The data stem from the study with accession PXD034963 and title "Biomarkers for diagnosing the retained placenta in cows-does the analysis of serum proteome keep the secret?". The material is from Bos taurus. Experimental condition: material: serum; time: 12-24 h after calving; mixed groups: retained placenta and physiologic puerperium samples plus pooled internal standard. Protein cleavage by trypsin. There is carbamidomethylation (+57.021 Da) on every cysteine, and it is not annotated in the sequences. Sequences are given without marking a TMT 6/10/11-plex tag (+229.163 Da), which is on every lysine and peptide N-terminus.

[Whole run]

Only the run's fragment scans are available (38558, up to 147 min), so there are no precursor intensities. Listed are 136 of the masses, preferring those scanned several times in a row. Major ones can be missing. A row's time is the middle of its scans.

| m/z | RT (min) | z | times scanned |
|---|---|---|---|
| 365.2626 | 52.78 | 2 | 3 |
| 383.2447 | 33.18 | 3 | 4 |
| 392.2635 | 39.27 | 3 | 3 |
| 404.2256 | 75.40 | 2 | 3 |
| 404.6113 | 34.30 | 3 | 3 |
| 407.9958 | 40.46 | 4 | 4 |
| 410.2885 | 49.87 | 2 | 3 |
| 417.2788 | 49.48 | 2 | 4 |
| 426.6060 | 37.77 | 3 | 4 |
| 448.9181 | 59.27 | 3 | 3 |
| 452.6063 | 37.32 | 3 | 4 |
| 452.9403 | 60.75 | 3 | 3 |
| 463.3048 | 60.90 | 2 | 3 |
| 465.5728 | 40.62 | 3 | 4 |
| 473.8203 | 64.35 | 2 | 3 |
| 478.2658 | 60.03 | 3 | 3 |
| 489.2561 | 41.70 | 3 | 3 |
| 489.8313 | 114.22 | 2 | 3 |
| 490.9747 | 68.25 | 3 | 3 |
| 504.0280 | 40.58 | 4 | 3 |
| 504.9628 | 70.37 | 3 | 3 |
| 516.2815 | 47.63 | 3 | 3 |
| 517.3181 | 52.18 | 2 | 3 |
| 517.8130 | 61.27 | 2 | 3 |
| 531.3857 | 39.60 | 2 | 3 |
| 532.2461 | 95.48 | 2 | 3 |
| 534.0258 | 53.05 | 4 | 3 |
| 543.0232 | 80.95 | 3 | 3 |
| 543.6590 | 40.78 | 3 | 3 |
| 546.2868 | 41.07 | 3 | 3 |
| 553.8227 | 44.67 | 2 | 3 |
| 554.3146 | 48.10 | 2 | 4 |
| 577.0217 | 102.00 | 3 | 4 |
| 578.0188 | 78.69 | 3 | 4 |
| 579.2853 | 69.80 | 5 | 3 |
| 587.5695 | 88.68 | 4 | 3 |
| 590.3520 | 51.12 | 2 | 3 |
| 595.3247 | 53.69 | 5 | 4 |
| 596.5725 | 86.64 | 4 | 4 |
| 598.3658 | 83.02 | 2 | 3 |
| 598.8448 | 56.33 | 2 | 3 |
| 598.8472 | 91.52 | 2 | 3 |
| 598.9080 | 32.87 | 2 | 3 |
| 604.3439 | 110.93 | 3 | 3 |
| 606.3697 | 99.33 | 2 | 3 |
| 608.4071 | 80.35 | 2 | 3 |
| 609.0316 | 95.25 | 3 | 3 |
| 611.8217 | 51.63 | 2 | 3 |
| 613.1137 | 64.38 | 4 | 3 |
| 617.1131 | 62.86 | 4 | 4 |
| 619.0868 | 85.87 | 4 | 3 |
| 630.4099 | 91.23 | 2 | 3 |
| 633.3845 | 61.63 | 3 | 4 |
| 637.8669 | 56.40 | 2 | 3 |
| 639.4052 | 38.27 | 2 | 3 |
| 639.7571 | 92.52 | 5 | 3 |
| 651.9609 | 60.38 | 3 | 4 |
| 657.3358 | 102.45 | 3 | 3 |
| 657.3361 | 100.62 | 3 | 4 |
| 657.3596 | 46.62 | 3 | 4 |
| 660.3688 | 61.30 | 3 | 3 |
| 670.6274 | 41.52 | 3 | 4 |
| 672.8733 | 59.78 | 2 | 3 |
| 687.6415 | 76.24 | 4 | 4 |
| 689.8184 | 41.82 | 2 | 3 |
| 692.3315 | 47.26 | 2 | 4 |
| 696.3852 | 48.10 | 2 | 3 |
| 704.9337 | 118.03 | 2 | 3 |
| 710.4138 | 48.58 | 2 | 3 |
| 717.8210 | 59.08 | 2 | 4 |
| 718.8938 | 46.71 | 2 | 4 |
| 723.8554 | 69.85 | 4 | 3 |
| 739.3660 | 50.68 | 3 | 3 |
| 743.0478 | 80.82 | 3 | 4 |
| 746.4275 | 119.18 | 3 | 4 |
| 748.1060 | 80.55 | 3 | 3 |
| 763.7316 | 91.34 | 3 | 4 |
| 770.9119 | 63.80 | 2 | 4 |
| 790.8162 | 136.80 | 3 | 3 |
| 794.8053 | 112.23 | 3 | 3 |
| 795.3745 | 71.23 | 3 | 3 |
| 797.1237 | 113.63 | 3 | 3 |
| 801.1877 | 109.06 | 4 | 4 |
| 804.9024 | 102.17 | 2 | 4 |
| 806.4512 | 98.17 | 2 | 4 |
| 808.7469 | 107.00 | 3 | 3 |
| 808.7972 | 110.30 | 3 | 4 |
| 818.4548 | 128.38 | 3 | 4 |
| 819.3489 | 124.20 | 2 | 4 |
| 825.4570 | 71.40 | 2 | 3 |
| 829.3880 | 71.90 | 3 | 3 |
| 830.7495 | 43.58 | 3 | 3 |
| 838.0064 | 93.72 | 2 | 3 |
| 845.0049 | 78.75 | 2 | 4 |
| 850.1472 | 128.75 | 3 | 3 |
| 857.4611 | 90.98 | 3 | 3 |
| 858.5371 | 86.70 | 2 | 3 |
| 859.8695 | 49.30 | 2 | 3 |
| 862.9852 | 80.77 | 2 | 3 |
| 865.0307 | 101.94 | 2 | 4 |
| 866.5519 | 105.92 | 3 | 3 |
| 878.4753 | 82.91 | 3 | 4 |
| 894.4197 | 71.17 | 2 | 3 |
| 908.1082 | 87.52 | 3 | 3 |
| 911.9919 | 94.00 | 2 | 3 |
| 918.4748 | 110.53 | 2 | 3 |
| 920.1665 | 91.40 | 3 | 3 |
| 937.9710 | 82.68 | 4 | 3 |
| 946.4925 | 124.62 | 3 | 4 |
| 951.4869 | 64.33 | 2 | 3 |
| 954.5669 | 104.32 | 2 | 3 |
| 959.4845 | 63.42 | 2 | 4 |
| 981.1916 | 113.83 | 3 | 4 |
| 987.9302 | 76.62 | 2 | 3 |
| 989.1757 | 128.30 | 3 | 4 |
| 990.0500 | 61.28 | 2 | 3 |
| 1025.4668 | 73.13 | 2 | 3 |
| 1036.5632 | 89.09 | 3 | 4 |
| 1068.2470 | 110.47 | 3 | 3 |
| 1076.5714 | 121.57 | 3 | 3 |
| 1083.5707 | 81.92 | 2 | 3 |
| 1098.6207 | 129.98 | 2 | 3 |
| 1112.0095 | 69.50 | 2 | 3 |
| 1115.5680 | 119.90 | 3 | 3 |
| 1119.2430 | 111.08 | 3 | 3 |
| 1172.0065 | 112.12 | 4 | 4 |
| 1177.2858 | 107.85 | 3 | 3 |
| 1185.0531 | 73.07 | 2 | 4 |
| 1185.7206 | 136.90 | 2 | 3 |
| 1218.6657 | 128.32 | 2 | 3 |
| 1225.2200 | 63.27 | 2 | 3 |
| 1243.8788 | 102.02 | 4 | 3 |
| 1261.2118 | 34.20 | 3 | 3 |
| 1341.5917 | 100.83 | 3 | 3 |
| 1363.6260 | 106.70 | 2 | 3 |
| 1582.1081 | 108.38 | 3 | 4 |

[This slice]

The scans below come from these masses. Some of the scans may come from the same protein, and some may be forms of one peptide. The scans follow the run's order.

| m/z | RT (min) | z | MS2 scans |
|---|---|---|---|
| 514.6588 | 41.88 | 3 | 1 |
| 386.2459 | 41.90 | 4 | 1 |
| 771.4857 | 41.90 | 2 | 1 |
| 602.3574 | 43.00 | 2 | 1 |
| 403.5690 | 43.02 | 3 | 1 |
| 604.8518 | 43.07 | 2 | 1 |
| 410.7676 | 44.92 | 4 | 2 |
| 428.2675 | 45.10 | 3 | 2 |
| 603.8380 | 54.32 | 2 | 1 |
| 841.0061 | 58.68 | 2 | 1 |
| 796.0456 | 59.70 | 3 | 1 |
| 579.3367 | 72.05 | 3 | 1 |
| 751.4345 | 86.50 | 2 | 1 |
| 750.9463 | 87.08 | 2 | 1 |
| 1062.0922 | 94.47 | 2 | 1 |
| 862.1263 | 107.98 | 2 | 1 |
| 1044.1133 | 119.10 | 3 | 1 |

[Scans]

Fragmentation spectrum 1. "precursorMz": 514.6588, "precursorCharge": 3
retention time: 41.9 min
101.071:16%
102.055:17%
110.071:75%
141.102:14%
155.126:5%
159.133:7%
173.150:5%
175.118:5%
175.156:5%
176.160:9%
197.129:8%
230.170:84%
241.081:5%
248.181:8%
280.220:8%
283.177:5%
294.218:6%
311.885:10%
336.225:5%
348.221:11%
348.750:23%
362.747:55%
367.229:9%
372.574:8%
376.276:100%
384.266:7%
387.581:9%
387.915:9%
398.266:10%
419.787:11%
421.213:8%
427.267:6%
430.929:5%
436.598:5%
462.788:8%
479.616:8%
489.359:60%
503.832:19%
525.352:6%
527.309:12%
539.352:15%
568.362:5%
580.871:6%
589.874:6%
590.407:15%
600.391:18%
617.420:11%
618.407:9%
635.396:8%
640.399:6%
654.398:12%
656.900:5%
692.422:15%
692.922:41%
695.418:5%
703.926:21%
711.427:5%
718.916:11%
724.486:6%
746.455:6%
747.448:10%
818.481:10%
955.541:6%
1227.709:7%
Possible sequences:
- KHAEELK - 0.99
Assignments:
101.071:16% "n/a"
102.055:17% "Imm-E"
110.071:75% "Imm-H"
141.102:14% "n/a"
155.126:5% "n/a"
159.133:7% "n/a"
173.150:5% "n/a"
175.118:5% "n/a"
175.156:5% "n/a"
176.160:9% "n/a"
197.129:8% "n/a"
230.170:84% "intact tag"
241.081:5% "n/a"
248.181:8% "n/a"
280.220:8% "n/a"
283.177:5% "n/a"
294.218:6% "b1++"
311.885:10% "n/a"
336.225:5% "n/a"
348.221:11% "n/a"
348.750:23% "n/a"
362.747:55% "b2++"
367.229:9% "n/a"
372.574:8% "n/a"
376.276:100% "y1"
384.266:7% "n/a"
387.581:9% "n/a"
387.915:9% "n/a"
398.266:10% "b3++"
419.787:11% "n/a"
421.213:8% "n/a"
427.267:6% "n/a"
430.929:5% "n/a"
436.598:5% "n/a"
462.788:8% "b4++"
479.616:8% "n/a"
489.359:60% "y2"
503.832:19% "n/a"
525.352:6% "n/a"
527.309:12% "b5++"
539.352:15% "n/a"
568.362:5% "n/a"
580.871:6% "n/a"
589.874:6% "n/a"
590.407:15% "n/a"
600.391:18% "y3-H2O"
617.420:11% "n/a"
618.407:9% "y3"
635.396:8% "n/a"
640.399:6% "n/a"
654.398:12% "n/a"
656.900:5% "n/a"
692.422:15% "n/a"
692.922:41% "n/a"
695.418:5% "n/a"
703.926:21% "n/a"
711.427:5% "n/a"
718.916:11% "n/a"
724.486:6% "b2"
746.455:6% "n/a"
747.448:10% "y4"
818.481:10% "y5"
955.541:6% "y6"
1227.709:7% "n/a"

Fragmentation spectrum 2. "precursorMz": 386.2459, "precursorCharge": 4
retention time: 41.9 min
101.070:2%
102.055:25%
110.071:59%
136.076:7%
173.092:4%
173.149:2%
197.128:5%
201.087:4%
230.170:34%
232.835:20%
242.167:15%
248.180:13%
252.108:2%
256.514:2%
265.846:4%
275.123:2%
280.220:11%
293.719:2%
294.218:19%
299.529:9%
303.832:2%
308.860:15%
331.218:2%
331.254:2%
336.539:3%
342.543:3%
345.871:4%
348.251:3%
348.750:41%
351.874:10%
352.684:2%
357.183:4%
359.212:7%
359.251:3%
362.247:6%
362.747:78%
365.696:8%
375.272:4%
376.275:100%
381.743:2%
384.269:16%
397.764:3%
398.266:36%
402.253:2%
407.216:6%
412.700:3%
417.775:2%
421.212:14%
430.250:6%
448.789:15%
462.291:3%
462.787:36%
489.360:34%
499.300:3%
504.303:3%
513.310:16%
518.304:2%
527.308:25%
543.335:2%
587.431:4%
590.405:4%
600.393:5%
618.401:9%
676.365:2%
The same neutral mass as scan 1, in a different charge state and at about the same time. Shared peaks include scan 1's b1++, b2++, b3++, b4++, b5++, y1, y2 and y3.
Possible sequences:
- KHAEELK - 0.99
Assignments:
101.070:2% "n/a"
102.055:25% "Imm-E"
110.071:59% "Imm-H"
136.076:7% "n/a"
173.092:4% "internal-AE-CO"
173.149:2% "n/a"
197.128:5% "n/a"
201.087:4% "internal-AE"
230.170:34% "intact tag"
232.835:20% "n/a"
242.167:15% "b2+++"
248.180:13% "n/a"
252.108:2% "n/a"
256.514:2% "n/a"
265.846:4% "b3+++"
275.123:2% "n/a"
280.220:11% "n/a"
293.719:2% "n/a"
294.218:19% "b1++"
299.529:9% "n/a"
303.832:2% "n/a"
308.860:15% "b4+++"
331.218:2% "n/a"
331.254:2% "n/a"
336.539:3% "n/a"
342.543:3% "n/a"
345.871:4% "n/a"
348.251:3% "n/a"
348.750:41% "n/a"
351.874:10% "b5+++"
352.684:2% "n/a"
357.183:4% "n/a"
359.212:7% "n/a"
359.251:3% "y1-NH3"
362.247:6% "n/a"
362.747:78% "b2++"
365.696:8% "n/a"
375.272:4% "n/a"
376.275:100% "y1"
381.743:2% "precursor-H2O++++"
384.269:16% "n/a"
397.764:3% "n/a"
398.266:36% "b3++"
402.253:2% "n/a"
407.216:6% "n/a"
412.700:3% "n/a"
417.775:2% "n/a"
421.212:14% "n/a"
430.250:6% "n/a"
448.789:15% "n/a"
462.291:3% "n/a"
462.787:36% "b4++"
489.360:34% "y2"
499.300:3% "n/a"
504.303:3% "n/a"
513.310:16% "n/a"
518.304:2% "b5-H2O++"
527.308:25% "b5++"
543.335:2% "n/a"
587.431:4% "b1"
590.405:4% "n/a"
600.393:5% "y3-H2O"
618.401:9% "y3"
676.365:2% "n/a"

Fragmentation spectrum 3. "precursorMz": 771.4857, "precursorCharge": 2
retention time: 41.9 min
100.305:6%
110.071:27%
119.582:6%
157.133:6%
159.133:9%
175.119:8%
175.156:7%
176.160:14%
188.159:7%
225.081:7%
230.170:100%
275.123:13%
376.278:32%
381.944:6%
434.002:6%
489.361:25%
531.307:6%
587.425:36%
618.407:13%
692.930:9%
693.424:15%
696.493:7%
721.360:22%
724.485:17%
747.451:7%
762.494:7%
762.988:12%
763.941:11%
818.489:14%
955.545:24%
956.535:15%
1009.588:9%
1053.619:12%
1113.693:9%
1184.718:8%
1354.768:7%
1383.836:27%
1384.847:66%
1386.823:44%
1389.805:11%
The same neutral mass as scan 1, in a different charge state and at about the same time. The peaks in common include that scan's b2, y1, y2, y3, y4, y5 and y6.
Possible sequences:
- KHAEELK - 0.99
Assignments:
100.305:6% "n/a"
110.071:27% "Imm-H"
119.582:6% "n/a"
157.133:6% "n/a"
159.133:9% "n/a"
175.119:8% "n/a"
175.156:7% "n/a"
176.160:14% "n/a"
188.159:7% "n/a"
225.081:7% "n/a"
230.170:100% "intact tag"
275.123:13% "n/a"
376.278:32% "y1"
381.944:6% "n/a"
434.002:6% "n/a"
489.361:25% "y2"
531.307:6% "n/a"
587.425:36% "b1"
618.407:13% "y3"
692.930:9% "n/a"
693.424:15% "n/a"
696.493:7% "a2"
721.360:22% "n/a"
724.485:17% "b2"
747.451:7% "y4"
762.494:7% "precursor-H2O++"
762.988:12% "precursor-NH3++"
763.941:11% "n/a"
818.489:14% "y5"
955.545:24% "y6"
956.535:15% "n/a"
1009.588:9% "n/a"
1053.619:12% "b5"
1113.693:9% "n/a"
1184.718:8% "n/a"
1354.768:7% "n/a"
1383.836:27% "n/a"
1384.847:66% "n/a"
1386.823:44% "n/a"
1389.805:11% "n/a"

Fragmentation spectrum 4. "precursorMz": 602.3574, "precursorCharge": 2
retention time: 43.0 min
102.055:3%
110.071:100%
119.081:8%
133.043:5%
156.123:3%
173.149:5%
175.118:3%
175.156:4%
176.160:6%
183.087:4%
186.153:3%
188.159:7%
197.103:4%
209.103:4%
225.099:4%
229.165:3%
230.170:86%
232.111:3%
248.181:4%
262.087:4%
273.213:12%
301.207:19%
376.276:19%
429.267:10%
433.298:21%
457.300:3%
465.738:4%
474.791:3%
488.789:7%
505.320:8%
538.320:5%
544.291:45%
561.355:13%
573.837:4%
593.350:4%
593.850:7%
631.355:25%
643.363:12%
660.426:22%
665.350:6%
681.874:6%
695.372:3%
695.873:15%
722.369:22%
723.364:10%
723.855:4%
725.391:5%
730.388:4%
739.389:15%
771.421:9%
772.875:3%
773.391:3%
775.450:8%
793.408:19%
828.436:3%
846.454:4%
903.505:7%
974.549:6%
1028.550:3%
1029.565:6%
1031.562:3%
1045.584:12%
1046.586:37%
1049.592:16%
Possible sequences:
- AQDVQGK - 0.99
Assignments:
102.055:3% "n/a"
110.071:100% "n/a"
119.081:8% "n/a"
133.043:5% "n/a"
156.123:3% "n/a"
173.149:5% "n/a"
175.118:3% "n/a"
175.156:4% "n/a"
176.160:6% "n/a"
183.087:4% "n/a"
186.153:3% "n/a"
188.159:7% "n/a"
197.103:4% "n/a"
209.103:4% "n/a"
225.099:4% "n/a"
229.165:3% "n/a"
230.170:86% "intact tag"
232.111:3% "n/a"
248.181:4% "n/a"
262.087:4% "n/a"
273.213:12% "a1"
301.207:19% "b1"
376.276:19% "y1"
429.267:10% "b2"
433.298:21% "y2"
457.300:3% "n/a"
465.738:4% "n/a"
474.791:3% "n/a"
488.789:7% "n/a"
505.320:8% "n/a"
538.320:5% "n/a"
544.291:45% "b3"
561.355:13% "y3"
573.837:4% "n/a"
593.350:4% "precursor-H2O++"
593.850:7% "precursor-NH3++"
631.355:25% "n/a"
643.363:12% "b4"
660.426:22% "y4"
665.350:6% "n/a"
681.874:6% "n/a"
695.372:3% "n/a"
695.873:15% "n/a"
722.369:22% "n/a"
723.364:10% "n/a"
723.855:4% "n/a"
725.391:5% "n/a"
730.388:4% "n/a"
739.389:15% "n/a"
771.421:9% "b5"
772.875:3% "n/a"
773.391:3% "n/a"
775.450:8% "y5"
793.408:19% "n/a"
828.436:3% "b6"
846.454:4% "n/a"
903.505:7% "y6"
974.549:6% "n/a"
1028.550:3% "n/a"
1029.565:6% "n/a"
1031.562:3% "n/a"
1045.584:12% "n/a"
1046.586:37% "n/a"
1049.592:16% "n/a"

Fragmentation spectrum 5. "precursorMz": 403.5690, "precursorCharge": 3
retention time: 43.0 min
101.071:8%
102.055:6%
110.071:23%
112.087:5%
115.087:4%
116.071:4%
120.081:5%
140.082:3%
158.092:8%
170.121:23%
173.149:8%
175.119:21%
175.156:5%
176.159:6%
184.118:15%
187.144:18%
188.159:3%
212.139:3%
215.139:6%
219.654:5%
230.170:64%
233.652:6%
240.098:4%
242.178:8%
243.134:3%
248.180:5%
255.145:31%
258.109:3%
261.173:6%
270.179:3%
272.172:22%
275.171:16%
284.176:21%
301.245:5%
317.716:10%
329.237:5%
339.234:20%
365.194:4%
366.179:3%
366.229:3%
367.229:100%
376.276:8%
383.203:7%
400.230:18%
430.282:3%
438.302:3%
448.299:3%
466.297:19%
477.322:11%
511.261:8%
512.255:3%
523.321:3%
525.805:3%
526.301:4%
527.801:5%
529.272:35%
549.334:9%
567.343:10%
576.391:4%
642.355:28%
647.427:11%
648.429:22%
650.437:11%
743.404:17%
Possible sequences:
- HVTLEQPR - 0.99
Assignments:
101.071:8% "Imm-Q"
102.055:6% "Imm-E"
110.071:23% "Imm-H"
112.087:5% "Imm-R-NH3"
115.087:4% "n/a"
116.071:4% "n/a"
120.081:5% "n/a"
140.082:3% "n/a"
158.092:8% "y1-NH3"
170.121:23% "n/a"
173.149:8% "n/a"
175.119:21% "y1"
175.156:5% "n/a"
176.159:6% "n/a"
184.118:15% "b1++"
187.144:18% "internal-TL-CO"
188.159:3% "n/a"
212.139:3% "n/a"
215.139:6% "internal-TL"
219.654:5% "n/a"
230.170:64% "intact tag"
233.652:6% "b2++"
240.098:4% "internal-EQ-H2O"
242.178:8% "n/a"
243.134:3% "internal-LE"
248.180:5% "n/a"
255.145:31% "y2-NH3"
258.109:3% "internal-EQ"
261.173:6% "n/a"
270.179:3% "n/a"
272.172:22% "y2"
275.171:16% "b3-H2O++"
284.176:21% "b3++"
301.245:5% "n/a"
317.716:10% "n/a"
329.237:5% "n/a"
339.234:20% "a1"
365.194:4% "n/a"
366.179:3% "n/a"
366.229:3% "n/a"
367.229:100% "b1"
376.276:8% "n/a"
383.203:7% "y3-NH3"
400.230:18% "y3"
430.282:3% "n/a"
438.302:3% "a2"
448.299:3% "n/a"
466.297:19% "b2"
477.322:11% "n/a"
511.261:8% "y4-H2O"
512.255:3% "n/a"
523.321:3% "n/a"
525.805:3% "n/a"
526.301:4% "n/a"
527.801:5% "n/a"
529.272:35% "y4"
549.334:9% "b3-H2O"
567.343:10% "b3"
576.391:4% "n/a"
642.355:28% "y5"
647.427:11% "n/a"
648.429:22% "n/a"
650.437:11% "n/a"
743.404:17% "y6"

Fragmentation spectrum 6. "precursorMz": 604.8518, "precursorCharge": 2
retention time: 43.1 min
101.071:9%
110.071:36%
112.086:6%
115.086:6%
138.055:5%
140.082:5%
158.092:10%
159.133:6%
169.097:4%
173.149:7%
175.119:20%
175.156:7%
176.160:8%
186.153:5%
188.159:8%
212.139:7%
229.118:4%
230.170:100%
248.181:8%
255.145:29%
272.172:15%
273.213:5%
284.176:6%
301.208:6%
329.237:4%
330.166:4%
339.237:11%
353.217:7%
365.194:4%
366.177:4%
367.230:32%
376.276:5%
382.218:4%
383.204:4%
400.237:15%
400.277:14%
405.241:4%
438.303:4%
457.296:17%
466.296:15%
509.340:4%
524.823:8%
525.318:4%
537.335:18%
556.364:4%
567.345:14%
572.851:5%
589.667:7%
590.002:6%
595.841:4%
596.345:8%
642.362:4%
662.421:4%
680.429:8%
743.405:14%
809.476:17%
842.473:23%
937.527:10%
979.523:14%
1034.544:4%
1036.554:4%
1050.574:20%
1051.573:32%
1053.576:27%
The same neutral mass as scan 5, at another charge and at about the same time. Shared peaks include that scan's b1, b2, b3, y1, y2, y3, y5 and y6.
Possible sequences:
- HVTLEQPR - 0.99
Assignments:
101.071:9% "Imm-Q"
110.071:36% "Imm-H"
112.086:6% "Imm-R-NH3"
115.086:6% "n/a"
138.055:5% "n/a"
140.082:5% "n/a"
158.092:10% "y1-NH3"
159.133:6% "n/a"
169.097:4% "n/a"
173.149:7% "n/a"
175.119:20% "y1"
175.156:7% "n/a"
176.160:8% "n/a"
186.153:5% "n/a"
188.159:8% "n/a"
212.139:7% "n/a"
229.118:4% "n/a"
230.170:100% "intact tag"
248.181:8% "n/a"
255.145:29% "y2-NH3"
272.172:15% "y2"
273.213:5% "n/a"
284.176:6% "n/a"
301.208:6% "n/a"
329.237:4% "n/a"
330.166:4% "n/a"
339.237:11% "a1"
353.217:7% "n/a"
365.194:4% "n/a"
366.177:4% "n/a"
367.230:32% "b1"
376.276:5% "n/a"
382.218:4% "y3-H2O"
383.204:4% "y3-NH3"
400.237:15% "y3"
400.277:14% "n/a"
405.241:4% "b5++"
438.303:4% "a2"
457.296:17% "n/a"
466.296:15% "b2"
509.340:4% "n/a"
524.823:8% "n/a"
525.318:4% "n/a"
537.335:18% "n/a"
556.364:4% "n/a"
567.345:14% "b3"
572.851:5% "n/a"
589.667:7% "n/a"
590.002:6% "n/a"
595.841:4% "precursor-H2O++"
596.345:8% "precursor-NH3++"
642.362:4% "y5"
662.421:4% "b4-H2O"
680.429:8% "b4"
743.405:14% "y6"
809.476:17% "b5"
842.473:23% "y7"
937.527:10% "b6"
979.523:14% "n/a"
1034.544:4% "n/a"
1036.554:4% "n/a"
1050.574:20% "n/a"
1051.573:32% "n/a"
1053.576:27% "n/a"

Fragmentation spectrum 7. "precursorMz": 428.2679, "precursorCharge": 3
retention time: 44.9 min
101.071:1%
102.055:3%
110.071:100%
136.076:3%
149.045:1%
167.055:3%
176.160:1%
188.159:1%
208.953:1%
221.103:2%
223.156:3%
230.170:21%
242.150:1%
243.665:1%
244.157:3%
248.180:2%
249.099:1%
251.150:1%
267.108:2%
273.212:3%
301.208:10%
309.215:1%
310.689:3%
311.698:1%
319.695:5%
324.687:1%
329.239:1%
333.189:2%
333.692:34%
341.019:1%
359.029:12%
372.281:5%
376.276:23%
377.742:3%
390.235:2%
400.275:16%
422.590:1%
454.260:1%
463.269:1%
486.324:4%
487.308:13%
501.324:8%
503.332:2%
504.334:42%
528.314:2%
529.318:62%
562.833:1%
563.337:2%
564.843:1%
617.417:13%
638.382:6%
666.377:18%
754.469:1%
Possible sequences:
- AVEHIQK - 0.99
Assignments:
101.071:1% "Imm-Q"
102.055:3% "Imm-E"
110.071:100% "Imm-H"
136.076:3% "n/a"
149.045:1% "n/a"
167.055:3% "n/a"
176.160:1% "n/a"
188.159:1% "n/a"
208.953:1% "n/a"
221.103:2% "n/a"
223.156:3% "internal-HI-CO"
230.170:21% "intact tag"
242.150:1% "internal-IQ"
243.665:1% "n/a"
244.157:3% "y2-NH3++"
248.180:2% "n/a"
249.099:1% "internal-EH-H2O"
251.150:1% "internal-HI"
267.108:2% "internal-EH"
273.212:3% "a1"
301.208:10% "b1"
309.215:1% "y3++"
310.689:3% "n/a"
311.698:1% "n/a"
319.695:5% "n/a"
324.687:1% "b4-H2O++"
329.239:1% "n/a"
333.189:2% "n/a"
333.692:34% "b4++"
341.019:1% "n/a"
359.029:12% "n/a"
372.281:5% "a2"
376.276:23% "y1"
377.742:3% "y4++"
390.235:2% "b5++"
400.275:16% "b2"
422.590:1% "precursor-NH3+++"
454.260:1% "b6++"
463.269:1% "n/a"
486.324:4% "y2-H2O"
487.308:13% "y2-NH3"
501.324:8% "a3"
503.332:2% "n/a"
504.334:42% "y2"
528.314:2% "n/a"
529.318:62% "b3"
562.833:1% "n/a"
563.337:2% "n/a"
564.843:1% "n/a"
617.417:13% "y3"
638.382:6% "a4"
666.377:18% "b4"
754.469:1% "n/a"

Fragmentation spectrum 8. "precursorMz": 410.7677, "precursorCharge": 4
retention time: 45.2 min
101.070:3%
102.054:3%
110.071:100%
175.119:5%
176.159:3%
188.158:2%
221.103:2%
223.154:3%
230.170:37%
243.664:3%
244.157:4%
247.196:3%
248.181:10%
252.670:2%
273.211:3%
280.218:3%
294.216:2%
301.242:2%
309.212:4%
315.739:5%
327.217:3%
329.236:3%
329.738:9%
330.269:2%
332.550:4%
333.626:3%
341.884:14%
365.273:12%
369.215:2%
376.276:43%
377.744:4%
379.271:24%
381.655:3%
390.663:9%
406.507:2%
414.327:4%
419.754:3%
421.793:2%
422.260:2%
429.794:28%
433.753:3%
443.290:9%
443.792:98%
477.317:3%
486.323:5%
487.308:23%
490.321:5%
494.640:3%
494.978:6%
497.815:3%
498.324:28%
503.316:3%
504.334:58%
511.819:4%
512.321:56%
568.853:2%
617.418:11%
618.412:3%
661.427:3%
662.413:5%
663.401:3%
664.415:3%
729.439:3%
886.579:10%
Compared with scan 7, the neutral mass is about 357.26 Da heavier. Recurring here: that scan's y1, y2, y3, y3++ and y4++. Shifted by that mass, divided by the ion's charge: that scan's b3 to 886.579 (b4 here), b4++ to 512.321 (b5++ here).
Possible sequences:
- KAVEHIQK - 0.99
Assignments:
101.070:3% "Imm-Q"
102.054:3% "Imm-E"
110.071:100% "Imm-H"
175.119:5% "n/a"
176.159:3% "n/a"
188.158:2% "n/a"
221.103:2% "n/a"
223.154:3% "n/a"
230.170:37% "intact tag"
243.664:3% "n/a"
244.157:4% "y2-NH3++"
247.196:3% "n/a"
248.181:10% "n/a"
252.670:2% "y2++"
273.211:3% "n/a"
280.218:3% "n/a"
294.216:2% "b1++"
301.242:2% "n/a"
309.212:4% "y3++"
315.739:5% "n/a"
327.217:3% "n/a"
329.236:3% "n/a"
329.738:9% "b2++"
330.269:2% "n/a"
332.550:4% "n/a"
333.626:3% "n/a"
341.884:14% "b5+++"
365.273:12% "n/a"
369.215:2% "n/a"
376.276:43% "y1"
377.744:4% "y4++"
379.271:24% "b3++"
381.655:3% "n/a"
390.663:9% "n/a"
406.507:2% "precursor-NH3++++"
414.327:4% "n/a"
419.754:3% "n/a"
421.793:2% "n/a"
422.260:2% "b7+++"
429.794:28% "n/a"
433.753:3% "y5-NH3++"
443.290:9% "n/a"
443.792:98% "b4++"
477.317:3% "n/a"
486.323:5% "y2-H2O"
487.308:23% "y2-NH3"
490.321:5% "n/a"
494.640:3% "n/a"
494.978:6% "n/a"
497.815:3% "n/a"
498.324:28% "n/a"
503.316:3% "b5-H2O++"
504.334:58% "y2"
511.819:4% "n/a"
512.321:56% "b5++"
568.853:2% "n/a"
617.418:11% "y3"
618.412:3% "n/a"
661.427:3% "n/a"
662.413:5% "n/a"
663.401:3% "n/a"
664.415:3% "n/a"
729.439:3% "n/a"
886.579:10% "b4"

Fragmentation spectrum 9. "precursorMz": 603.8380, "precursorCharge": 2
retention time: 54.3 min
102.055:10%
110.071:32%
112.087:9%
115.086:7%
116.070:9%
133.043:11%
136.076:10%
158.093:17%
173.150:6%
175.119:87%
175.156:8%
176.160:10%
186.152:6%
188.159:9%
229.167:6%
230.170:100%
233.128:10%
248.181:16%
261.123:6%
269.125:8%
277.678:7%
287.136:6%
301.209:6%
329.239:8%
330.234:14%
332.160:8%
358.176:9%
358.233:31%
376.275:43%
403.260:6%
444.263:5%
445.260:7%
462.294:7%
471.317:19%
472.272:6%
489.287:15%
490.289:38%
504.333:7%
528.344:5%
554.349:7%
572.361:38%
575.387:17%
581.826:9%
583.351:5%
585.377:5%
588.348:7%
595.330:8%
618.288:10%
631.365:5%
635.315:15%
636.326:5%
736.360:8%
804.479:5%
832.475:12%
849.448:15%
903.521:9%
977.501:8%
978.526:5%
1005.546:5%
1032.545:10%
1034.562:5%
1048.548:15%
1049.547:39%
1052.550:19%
Possible sequences:
- QLTPYAER - 0.99
Assignments:
102.055:10% "Imm-E"
110.071:32% "n/a"
112.087:9% "Imm-R-NH3"
115.086:7% "n/a"
116.070:9% "n/a"
133.043:11% "n/a"
136.076:10% "Imm-Y"
158.093:17% "y1-NH3"
173.150:6% "n/a"
175.119:87% "y1"
175.156:8% "n/a"
176.160:10% "n/a"
186.152:6% "n/a"
188.159:9% "n/a"
229.167:6% "n/a"
230.170:100% "intact tag"
233.128:10% "n/a"
248.181:16% "n/a"
261.123:6% "y4-NH3++"
269.125:8% "n/a"
277.678:7% "n/a"
287.136:6% "y2-NH3"
301.209:6% "n/a"
329.239:8% "n/a"
330.234:14% "a1"
332.160:8% "internal-PYA"
358.176:9% "y3-NH3"
358.233:31% "b1"
376.275:43% "n/a"
403.260:6% "n/a"
444.263:5% "n/a"
445.260:7% "n/a"
462.294:7% "n/a"
471.317:19% "b2"
472.272:6% "n/a"
489.287:15% "n/a"
490.289:38% "n/a"
504.333:7% "n/a"
528.344:5% "n/a"
554.349:7% "b3-H2O"
572.361:38% "b3"
575.387:17% "n/a"
581.826:9% "n/a"
583.351:5% "n/a"
585.377:5% "n/a"
588.348:7% "n/a"
595.330:8% "precursor-NH3++"
618.288:10% "y5-NH3"
631.365:5% "n/a"
635.315:15% "y5"
636.326:5% "n/a"
736.360:8% "y6"
804.479:5% "a5"
832.475:12% "b5"
849.448:15% "y7"
903.521:9% "b6"
977.501:8% "n/a"
978.526:5% "n/a"
1005.546:5% "n/a"
1032.545:10% "b7"
1034.562:5% "n/a"
1048.548:15% "n/a"
1049.547:39% "n/a"
1052.550:19% "n/a"

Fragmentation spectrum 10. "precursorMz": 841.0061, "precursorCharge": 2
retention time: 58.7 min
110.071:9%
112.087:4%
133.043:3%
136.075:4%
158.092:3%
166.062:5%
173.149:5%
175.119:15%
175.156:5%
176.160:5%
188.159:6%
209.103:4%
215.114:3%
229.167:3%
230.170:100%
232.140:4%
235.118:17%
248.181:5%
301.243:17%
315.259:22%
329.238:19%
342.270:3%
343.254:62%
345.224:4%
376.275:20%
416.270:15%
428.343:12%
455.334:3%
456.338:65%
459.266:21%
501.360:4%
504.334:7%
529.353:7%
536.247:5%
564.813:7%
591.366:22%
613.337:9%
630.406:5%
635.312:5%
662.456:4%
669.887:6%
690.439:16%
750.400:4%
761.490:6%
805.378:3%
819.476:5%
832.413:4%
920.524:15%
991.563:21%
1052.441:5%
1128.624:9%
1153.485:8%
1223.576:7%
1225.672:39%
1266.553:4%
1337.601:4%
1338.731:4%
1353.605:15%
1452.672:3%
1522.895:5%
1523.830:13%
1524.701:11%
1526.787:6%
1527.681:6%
Possible sequences:
- LLPHATEVSQK - 0.99
Assignments:
110.071:9% "Imm-H"
112.087:4% "n/a"
133.043:3% "n/a"
136.075:4% "n/a"
158.092:3% "n/a"
166.062:5% "n/a"
173.149:5% "n/a"
175.119:15% "n/a"
175.156:5% "n/a"
176.160:5% "n/a"
188.159:6% "n/a"
209.103:4% "internal-HA"
215.114:3% "n/a"
229.167:3% "n/a"
230.170:100% "intact tag"
232.140:4% "n/a"
235.118:17% "internal-PH"
248.181:5% "n/a"
301.243:17% "n/a"
315.259:22% "a1"
329.238:19% "n/a"
342.270:3% "n/a"
343.254:62% "b1"
345.224:4% "n/a"
376.275:20% "y1"
416.270:15% "n/a"
428.343:12% "a2"
455.334:3% "n/a"
456.338:65% "b2"
459.266:21% "n/a"
501.360:4% "n/a"
504.334:7% "y2"
529.353:7% "n/a"
536.247:5% "internal-PHATE"
564.813:7% "y8++"
591.366:22% "y3"
613.337:9% "y9++"
630.406:5% "n/a"
635.312:5% "internal-PHATEV"
662.456:4% "n/a"
669.887:6% "y10++"
690.439:16% "n/a"
750.400:4% "n/a"
761.490:6% "b5"
805.378:3% "n/a"
819.476:5% "y5"
832.413:4% "n/a"
920.524:15% "y6"
991.563:21% "n/a"
1052.441:5% "n/a"
1128.624:9% "y8"
1153.485:8% "n/a"
1223.576:7% "n/a"
1225.672:39% "y9"
1266.553:4% "n/a"
1337.601:4% "n/a"
1338.731:4% "n/a"
1353.605:15% "n/a"
1452.672:3% "n/a"
1522.895:5% "n/a"
1523.830:13% "n/a"
1524.701:11% "n/a"
1526.787:6% "n/a"
1527.681:6% "n/a"

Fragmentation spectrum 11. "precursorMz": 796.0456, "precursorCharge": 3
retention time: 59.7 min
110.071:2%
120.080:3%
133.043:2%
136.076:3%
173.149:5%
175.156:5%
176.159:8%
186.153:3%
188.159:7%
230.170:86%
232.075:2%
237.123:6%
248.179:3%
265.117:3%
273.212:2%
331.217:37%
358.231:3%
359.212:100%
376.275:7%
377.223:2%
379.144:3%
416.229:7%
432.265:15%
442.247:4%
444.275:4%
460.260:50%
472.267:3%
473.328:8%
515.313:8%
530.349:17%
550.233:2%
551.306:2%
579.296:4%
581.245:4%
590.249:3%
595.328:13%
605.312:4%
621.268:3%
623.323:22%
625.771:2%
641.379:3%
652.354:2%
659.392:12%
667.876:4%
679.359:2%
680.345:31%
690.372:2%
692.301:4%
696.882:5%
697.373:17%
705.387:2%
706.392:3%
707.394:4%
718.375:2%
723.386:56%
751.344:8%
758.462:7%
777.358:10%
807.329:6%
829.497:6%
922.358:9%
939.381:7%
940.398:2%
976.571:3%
Possible sequences: none found

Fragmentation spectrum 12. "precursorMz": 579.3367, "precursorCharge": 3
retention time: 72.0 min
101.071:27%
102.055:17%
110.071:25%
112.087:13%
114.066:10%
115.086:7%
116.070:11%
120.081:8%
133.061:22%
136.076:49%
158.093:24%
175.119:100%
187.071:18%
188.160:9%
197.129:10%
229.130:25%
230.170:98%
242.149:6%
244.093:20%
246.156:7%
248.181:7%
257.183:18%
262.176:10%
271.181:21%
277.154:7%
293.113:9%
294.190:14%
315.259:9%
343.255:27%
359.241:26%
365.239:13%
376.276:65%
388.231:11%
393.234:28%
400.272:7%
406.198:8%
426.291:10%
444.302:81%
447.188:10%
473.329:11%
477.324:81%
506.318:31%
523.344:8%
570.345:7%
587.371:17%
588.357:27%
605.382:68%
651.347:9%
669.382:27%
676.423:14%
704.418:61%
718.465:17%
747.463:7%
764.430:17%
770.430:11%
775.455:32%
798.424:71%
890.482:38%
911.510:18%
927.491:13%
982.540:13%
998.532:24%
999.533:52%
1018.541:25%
Possible sequences:
- LTPYADQLQTK - 0.99
Assignments:
101.071:27% "Imm-Q"
102.055:17% "n/a"
110.071:25% "n/a"
112.087:13% "n/a"
114.066:10% "n/a"
115.086:7% "n/a"
116.070:11% "n/a"
120.081:8% "n/a"
133.061:22% "n/a"
136.076:49% "Imm-Y"
158.093:24% "n/a"
175.119:100% "n/a"
187.071:18% "n/a"
188.160:9% "n/a"
197.129:10% "n/a"
229.130:25% "n/a"
230.170:98% "intact tag"
242.149:6% "n/a"
244.093:20% "n/a"
246.156:7% "n/a"
248.181:7% "n/a"
257.183:18% "n/a"
262.176:10% "n/a"
271.181:21% "n/a"
277.154:7% "n/a"
293.113:9% "n/a"
294.190:14% "y3-H2O++"
315.259:9% "a1"
343.255:27% "b1"
359.241:26% "n/a"
365.239:13% "n/a"
376.276:65% "y1"
388.231:11% "n/a"
393.234:28% "n/a"
400.272:7% "n/a"
406.198:8% "n/a"
426.291:10% "b2-H2O"
444.302:81% "b2"
447.188:10% "internal-PYAD"
473.329:11% "n/a"
477.324:81% "y2"
506.318:31% "n/a"
523.344:8% "b3-H2O"
570.345:7% "n/a"
587.371:17% "y3-H2O"
588.357:27% "y3-NH3"
605.382:68% "y3"
651.347:9% "n/a"
669.382:27% "n/a"
676.423:14% "a4"
704.418:61% "b4"
718.465:17% "y4"
747.463:7% "a5"
764.430:17% "n/a"
770.430:11% "n/a"
775.455:32% "b5"
798.424:71% "n/a"
890.482:38% "b6"
911.510:18% "n/a"
927.491:13% "n/a"
982.540:13% "n/a"
998.532:24% "n/a"
999.533:52% "n/a"
1018.541:25% "b7"
Probably co-isolated: YLYEIAR, 2+, precursor 578.83. Ions: y1 175.119, y2 246.156, y3 359.241, b2 506.318, y5 651.347, b3 669.382, y6 764.430, b4 798.424, b5 911.510, b6 982.540

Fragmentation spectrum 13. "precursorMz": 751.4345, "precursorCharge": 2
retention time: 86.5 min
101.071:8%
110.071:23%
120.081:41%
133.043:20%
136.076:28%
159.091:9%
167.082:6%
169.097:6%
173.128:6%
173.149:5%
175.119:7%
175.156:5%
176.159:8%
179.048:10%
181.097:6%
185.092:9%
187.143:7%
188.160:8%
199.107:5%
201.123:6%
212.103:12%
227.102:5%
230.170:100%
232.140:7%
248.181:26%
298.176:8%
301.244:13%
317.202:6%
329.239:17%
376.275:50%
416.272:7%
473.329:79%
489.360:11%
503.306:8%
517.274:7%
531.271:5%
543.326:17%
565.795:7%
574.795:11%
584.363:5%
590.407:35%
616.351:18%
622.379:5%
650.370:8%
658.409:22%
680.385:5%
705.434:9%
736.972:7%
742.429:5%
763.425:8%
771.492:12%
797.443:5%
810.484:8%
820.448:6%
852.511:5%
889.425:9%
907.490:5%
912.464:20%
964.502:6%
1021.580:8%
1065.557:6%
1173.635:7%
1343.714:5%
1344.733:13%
Possible sequences:
- VSSFFN[+0.9840]TLK - 0.99
Assignments:
101.071:8% "n/a"
110.071:23% "n/a"
120.081:41% "Imm-F"
133.043:20% "n/a"
136.076:28% "n/a"
159.091:9% "n/a"
167.082:6% "n/a"
169.097:6% "n/a"
173.128:6% "n/a"
173.149:5% "n/a"
175.119:7% "n/a"
175.156:5% "n/a"
176.159:8% "n/a"
179.048:10% "n/a"
181.097:6% "n/a"
185.092:9% "n/a"
187.143:7% "n/a"
188.160:8% "n/a"
199.107:5% "n/a"
201.123:6% "n/a"
212.103:12% "n/a"
227.102:5% "n/a"
230.170:100% "intact tag"
232.140:7% "n/a"
248.181:26% "n/a"
298.176:8% "n/a"
301.244:13% "a1"
317.202:6% "n/a"
329.239:17% "b1"
376.275:50% "y1"
416.272:7% "b2"
473.329:79% "n/a"
489.360:11% "y2"
503.306:8% "b3"
517.274:7% "n/a"
531.271:5% "n/a"
543.326:17% "n/a"
565.795:7% "n/a"
574.795:11% "n/a"
584.363:5% "n/a"
590.407:35% "y3"
616.351:18% "n/a"
622.379:5% "a4"
650.370:8% "b4"
658.409:22% "n/a"
680.385:5% "n/a"
705.434:9% "y4"
736.972:7% "n/a"
742.429:5% "precursor-H2O++"
763.425:8% "n/a"
771.492:12% "n/a"
797.443:5% "b5"
810.484:8% "n/a"
820.448:6% "n/a"
852.511:5% "y5"
889.425:9% "n/a"
907.490:5% "n/a"
912.464:20% "b6"
964.502:6% "n/a"
1021.580:8% "n/a"
1065.557:6% "n/a"
1173.635:7% "y8"
1343.714:5% "n/a"
1344.733:13% "n/a"

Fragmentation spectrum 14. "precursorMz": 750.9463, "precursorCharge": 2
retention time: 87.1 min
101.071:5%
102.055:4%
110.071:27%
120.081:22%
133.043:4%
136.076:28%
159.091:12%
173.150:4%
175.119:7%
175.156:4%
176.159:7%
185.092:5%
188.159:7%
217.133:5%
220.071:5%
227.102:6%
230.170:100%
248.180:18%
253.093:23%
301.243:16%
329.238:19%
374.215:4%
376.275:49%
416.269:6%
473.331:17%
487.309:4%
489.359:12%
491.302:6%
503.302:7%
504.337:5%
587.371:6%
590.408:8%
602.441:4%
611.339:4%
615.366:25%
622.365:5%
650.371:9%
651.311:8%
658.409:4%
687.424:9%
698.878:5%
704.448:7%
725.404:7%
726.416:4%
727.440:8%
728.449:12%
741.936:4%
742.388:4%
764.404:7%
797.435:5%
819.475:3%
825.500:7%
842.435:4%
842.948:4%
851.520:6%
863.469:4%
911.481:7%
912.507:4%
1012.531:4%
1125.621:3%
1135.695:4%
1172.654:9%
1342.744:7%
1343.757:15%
Against scan 13, this peptide measures about 0.98 Da lighter. Recurring here: scan 13's b1, b2, b3, b4, b5, y1, y2 and y3. Shifted by that mass: scan 13's b6 to 911.481, y4 to 704.448, y5 to 851.520, y8 to 1172.654.
Possible sequences:
- VSSFFNTLK - 0.99
Assignments:
101.071:5% "n/a"
102.055:4% "n/a"
110.071:27% "n/a"
120.081:22% "Imm-F"
133.043:4% "n/a"
136.076:28% "n/a"
159.091:12% "n/a"
173.150:4% "n/a"
175.119:7% "n/a"
175.156:4% "n/a"
176.159:7% "n/a"
185.092:5% "n/a"
188.159:7% "n/a"
217.133:5% "n/a"
220.071:5% "n/a"
227.102:6% "n/a"
230.170:100% "intact tag"
248.180:18% "n/a"
253.093:23% "n/a"
301.243:16% "a1"
329.238:19% "b1"
374.215:4% "n/a"
376.275:49% "y1"
416.269:6% "b2"
473.331:17% "n/a"
487.309:4% "n/a"
489.359:12% "y2"
491.302:6% "n/a"
503.302:7% "b3"
504.337:5% "n/a"
587.371:6% "n/a"
590.408:8% "y3"
602.441:4% "n/a"
611.339:4% "n/a"
615.366:25% "n/a"
622.365:5% "n/a"
650.371:9% "b4"
651.311:8% "n/a"
658.409:4% "n/a"
687.424:9% "y4-NH3"
698.878:5% "n/a"
704.448:7% "y4"
725.404:7% "n/a"
726.416:4% "n/a"
727.440:8% "n/a"
728.449:12% "n/a"
741.936:4% "precursor-H2O++"
742.388:4% "n/a"
764.404:7% "n/a"
797.435:5% "b5"
819.475:3% "n/a"
825.500:7% "n/a"
842.435:4% "n/a"
842.948:4% "n/a"
851.520:6% "y5"
863.469:4% "n/a"
911.481:7% "b6"
912.507:4% "n/a"
1012.531:4% "b7"
1125.621:3% "b8"
1135.695:4% "n/a"
1172.654:9% "y8"
1342.744:7% "n/a"
1343.757:15% "n/a"

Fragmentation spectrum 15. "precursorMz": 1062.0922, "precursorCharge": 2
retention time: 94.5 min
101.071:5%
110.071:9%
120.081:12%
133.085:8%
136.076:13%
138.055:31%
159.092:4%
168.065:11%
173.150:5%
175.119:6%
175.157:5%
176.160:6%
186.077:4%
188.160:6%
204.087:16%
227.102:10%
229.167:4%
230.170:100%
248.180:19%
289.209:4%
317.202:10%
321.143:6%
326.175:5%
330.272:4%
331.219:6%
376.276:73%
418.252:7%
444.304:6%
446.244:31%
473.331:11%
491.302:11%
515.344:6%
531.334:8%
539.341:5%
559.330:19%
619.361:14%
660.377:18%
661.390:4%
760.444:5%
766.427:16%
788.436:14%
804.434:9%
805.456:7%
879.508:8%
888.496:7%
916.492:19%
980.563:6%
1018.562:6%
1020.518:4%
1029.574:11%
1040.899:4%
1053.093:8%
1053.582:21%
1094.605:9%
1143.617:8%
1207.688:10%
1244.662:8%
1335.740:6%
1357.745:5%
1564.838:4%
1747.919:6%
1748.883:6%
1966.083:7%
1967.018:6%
Possible sequences:
- SELTQQLNTLFQDK - 0.99
Assignments:
101.071:5% "Imm-Q"
110.071:9% "n/a"
120.081:12% "Imm-F"
133.085:8% "n/a"
136.076:13% "n/a"
138.055:31% "n/a"
159.092:4% "n/a"
168.065:11% "n/a"
173.150:5% "n/a"
175.119:6% "n/a"
175.157:5% "n/a"
176.160:6% "n/a"
186.077:4% "n/a"
188.160:6% "n/a"
204.087:16% "n/a"
227.102:10% "n/a"
229.167:4% "n/a"
230.170:100% "intact tag"
248.180:19% "n/a"
289.209:4% "a1"
317.202:10% "b1"
321.143:6% "n/a"
326.175:5% "n/a"
330.272:4% "n/a"
331.219:6% "n/a"
376.276:73% "y1"
418.252:7% "a2"
444.304:6% "n/a"
446.244:31% "b2"
473.331:11% "n/a"
491.302:11% "y2"
515.344:6% "n/a"
531.334:8% "a3"
539.341:5% "n/a"
559.330:19% "b3"
619.361:14% "y3"
660.377:18% "b4"
661.390:4% "n/a"
760.444:5% "a5"
766.427:16% "y4"
788.436:14% "b5"
804.434:9% "n/a"
805.456:7% "n/a"
879.508:8% "y5"
888.496:7% "a6"
916.492:19% "b6"
980.563:6% "y6"
1018.562:6% "n/a"
1020.518:4% "n/a"
1029.574:11% "b7"
1040.899:4% "n/a"
1053.093:8% "precursor-H2O++"
1053.582:21% "precursor-NH3++"
1094.605:9% "y7"
1143.617:8% "b8"
1207.688:10% "y8"
1244.662:8% "b9"
1335.740:6% "y9"
1357.745:5% "b10"
1564.838:4% "y11"
1747.919:6% "b13"
1748.883:6% "n/a"
1966.083:7% "n/a"
1967.018:6% "n/a"

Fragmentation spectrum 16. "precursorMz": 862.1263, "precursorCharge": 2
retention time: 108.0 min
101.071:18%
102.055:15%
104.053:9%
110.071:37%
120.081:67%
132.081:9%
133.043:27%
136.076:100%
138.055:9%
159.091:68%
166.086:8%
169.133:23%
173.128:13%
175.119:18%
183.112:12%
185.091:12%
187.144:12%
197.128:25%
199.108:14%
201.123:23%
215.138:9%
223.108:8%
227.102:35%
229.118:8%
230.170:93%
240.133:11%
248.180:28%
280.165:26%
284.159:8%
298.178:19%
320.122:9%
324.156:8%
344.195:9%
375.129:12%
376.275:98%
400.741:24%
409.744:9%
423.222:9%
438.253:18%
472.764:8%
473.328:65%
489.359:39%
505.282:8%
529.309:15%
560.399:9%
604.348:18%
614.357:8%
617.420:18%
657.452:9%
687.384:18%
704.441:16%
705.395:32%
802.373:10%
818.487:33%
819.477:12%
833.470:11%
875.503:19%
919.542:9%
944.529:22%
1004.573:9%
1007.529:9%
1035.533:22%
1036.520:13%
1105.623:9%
Possible sequences: unassigned

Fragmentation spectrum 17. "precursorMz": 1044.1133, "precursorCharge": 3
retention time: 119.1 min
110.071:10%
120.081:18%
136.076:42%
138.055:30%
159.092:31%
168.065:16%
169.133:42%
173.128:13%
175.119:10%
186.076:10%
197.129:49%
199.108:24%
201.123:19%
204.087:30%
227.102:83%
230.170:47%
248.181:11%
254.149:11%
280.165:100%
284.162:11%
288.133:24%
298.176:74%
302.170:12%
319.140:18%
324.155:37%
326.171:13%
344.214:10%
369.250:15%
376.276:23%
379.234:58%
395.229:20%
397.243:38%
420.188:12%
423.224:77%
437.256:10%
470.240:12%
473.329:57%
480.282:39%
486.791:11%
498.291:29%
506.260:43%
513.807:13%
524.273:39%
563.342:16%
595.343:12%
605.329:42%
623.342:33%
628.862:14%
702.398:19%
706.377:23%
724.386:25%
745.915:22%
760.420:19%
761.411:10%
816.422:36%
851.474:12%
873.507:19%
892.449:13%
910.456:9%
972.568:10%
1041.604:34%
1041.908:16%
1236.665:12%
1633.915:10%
Possible sequences: no confident match

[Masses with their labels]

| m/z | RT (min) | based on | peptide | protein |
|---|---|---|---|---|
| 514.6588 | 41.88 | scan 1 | KHAEELK | APOA4 |
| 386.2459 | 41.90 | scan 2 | KHAEELK | APOA4 |
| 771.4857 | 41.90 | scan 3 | KHAEELK | APOA4 |
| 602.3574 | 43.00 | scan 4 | AQDVQGK | APOA4 |
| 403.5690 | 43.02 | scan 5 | HVTLEQPR | B2M |
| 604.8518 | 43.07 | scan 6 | HVTLEQPR | B2M |
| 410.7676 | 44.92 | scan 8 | KAVEHIQK | APOA4 |
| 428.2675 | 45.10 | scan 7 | AVEHIQK | APOA4 |
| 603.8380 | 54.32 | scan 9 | QLTPYAER | a variant or close relative of APOA4 |
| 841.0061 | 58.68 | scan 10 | LLPHATEVSQK | APOA4 |
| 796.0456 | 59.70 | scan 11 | not assigned | - |
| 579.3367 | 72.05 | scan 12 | LTPYADQLQTK | APOA4 |
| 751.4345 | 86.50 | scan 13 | VSSFFN[+0.9840]TLK | APOA4 |
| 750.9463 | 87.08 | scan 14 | VSSFFNTLK | APOA4 |
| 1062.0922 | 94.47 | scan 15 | SELTQQLNTLFQDK | APOA4 |
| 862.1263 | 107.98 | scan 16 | not assigned | - |
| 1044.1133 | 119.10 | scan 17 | not assigned | - |

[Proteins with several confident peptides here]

- Scans 1, 2, 3, 4, 7, 8, 9, 10, 12, 13, 14 and 15: 9 peptides of Apolipoprotein A-IV (APOA4, Q32PJ2) or of its close relatives.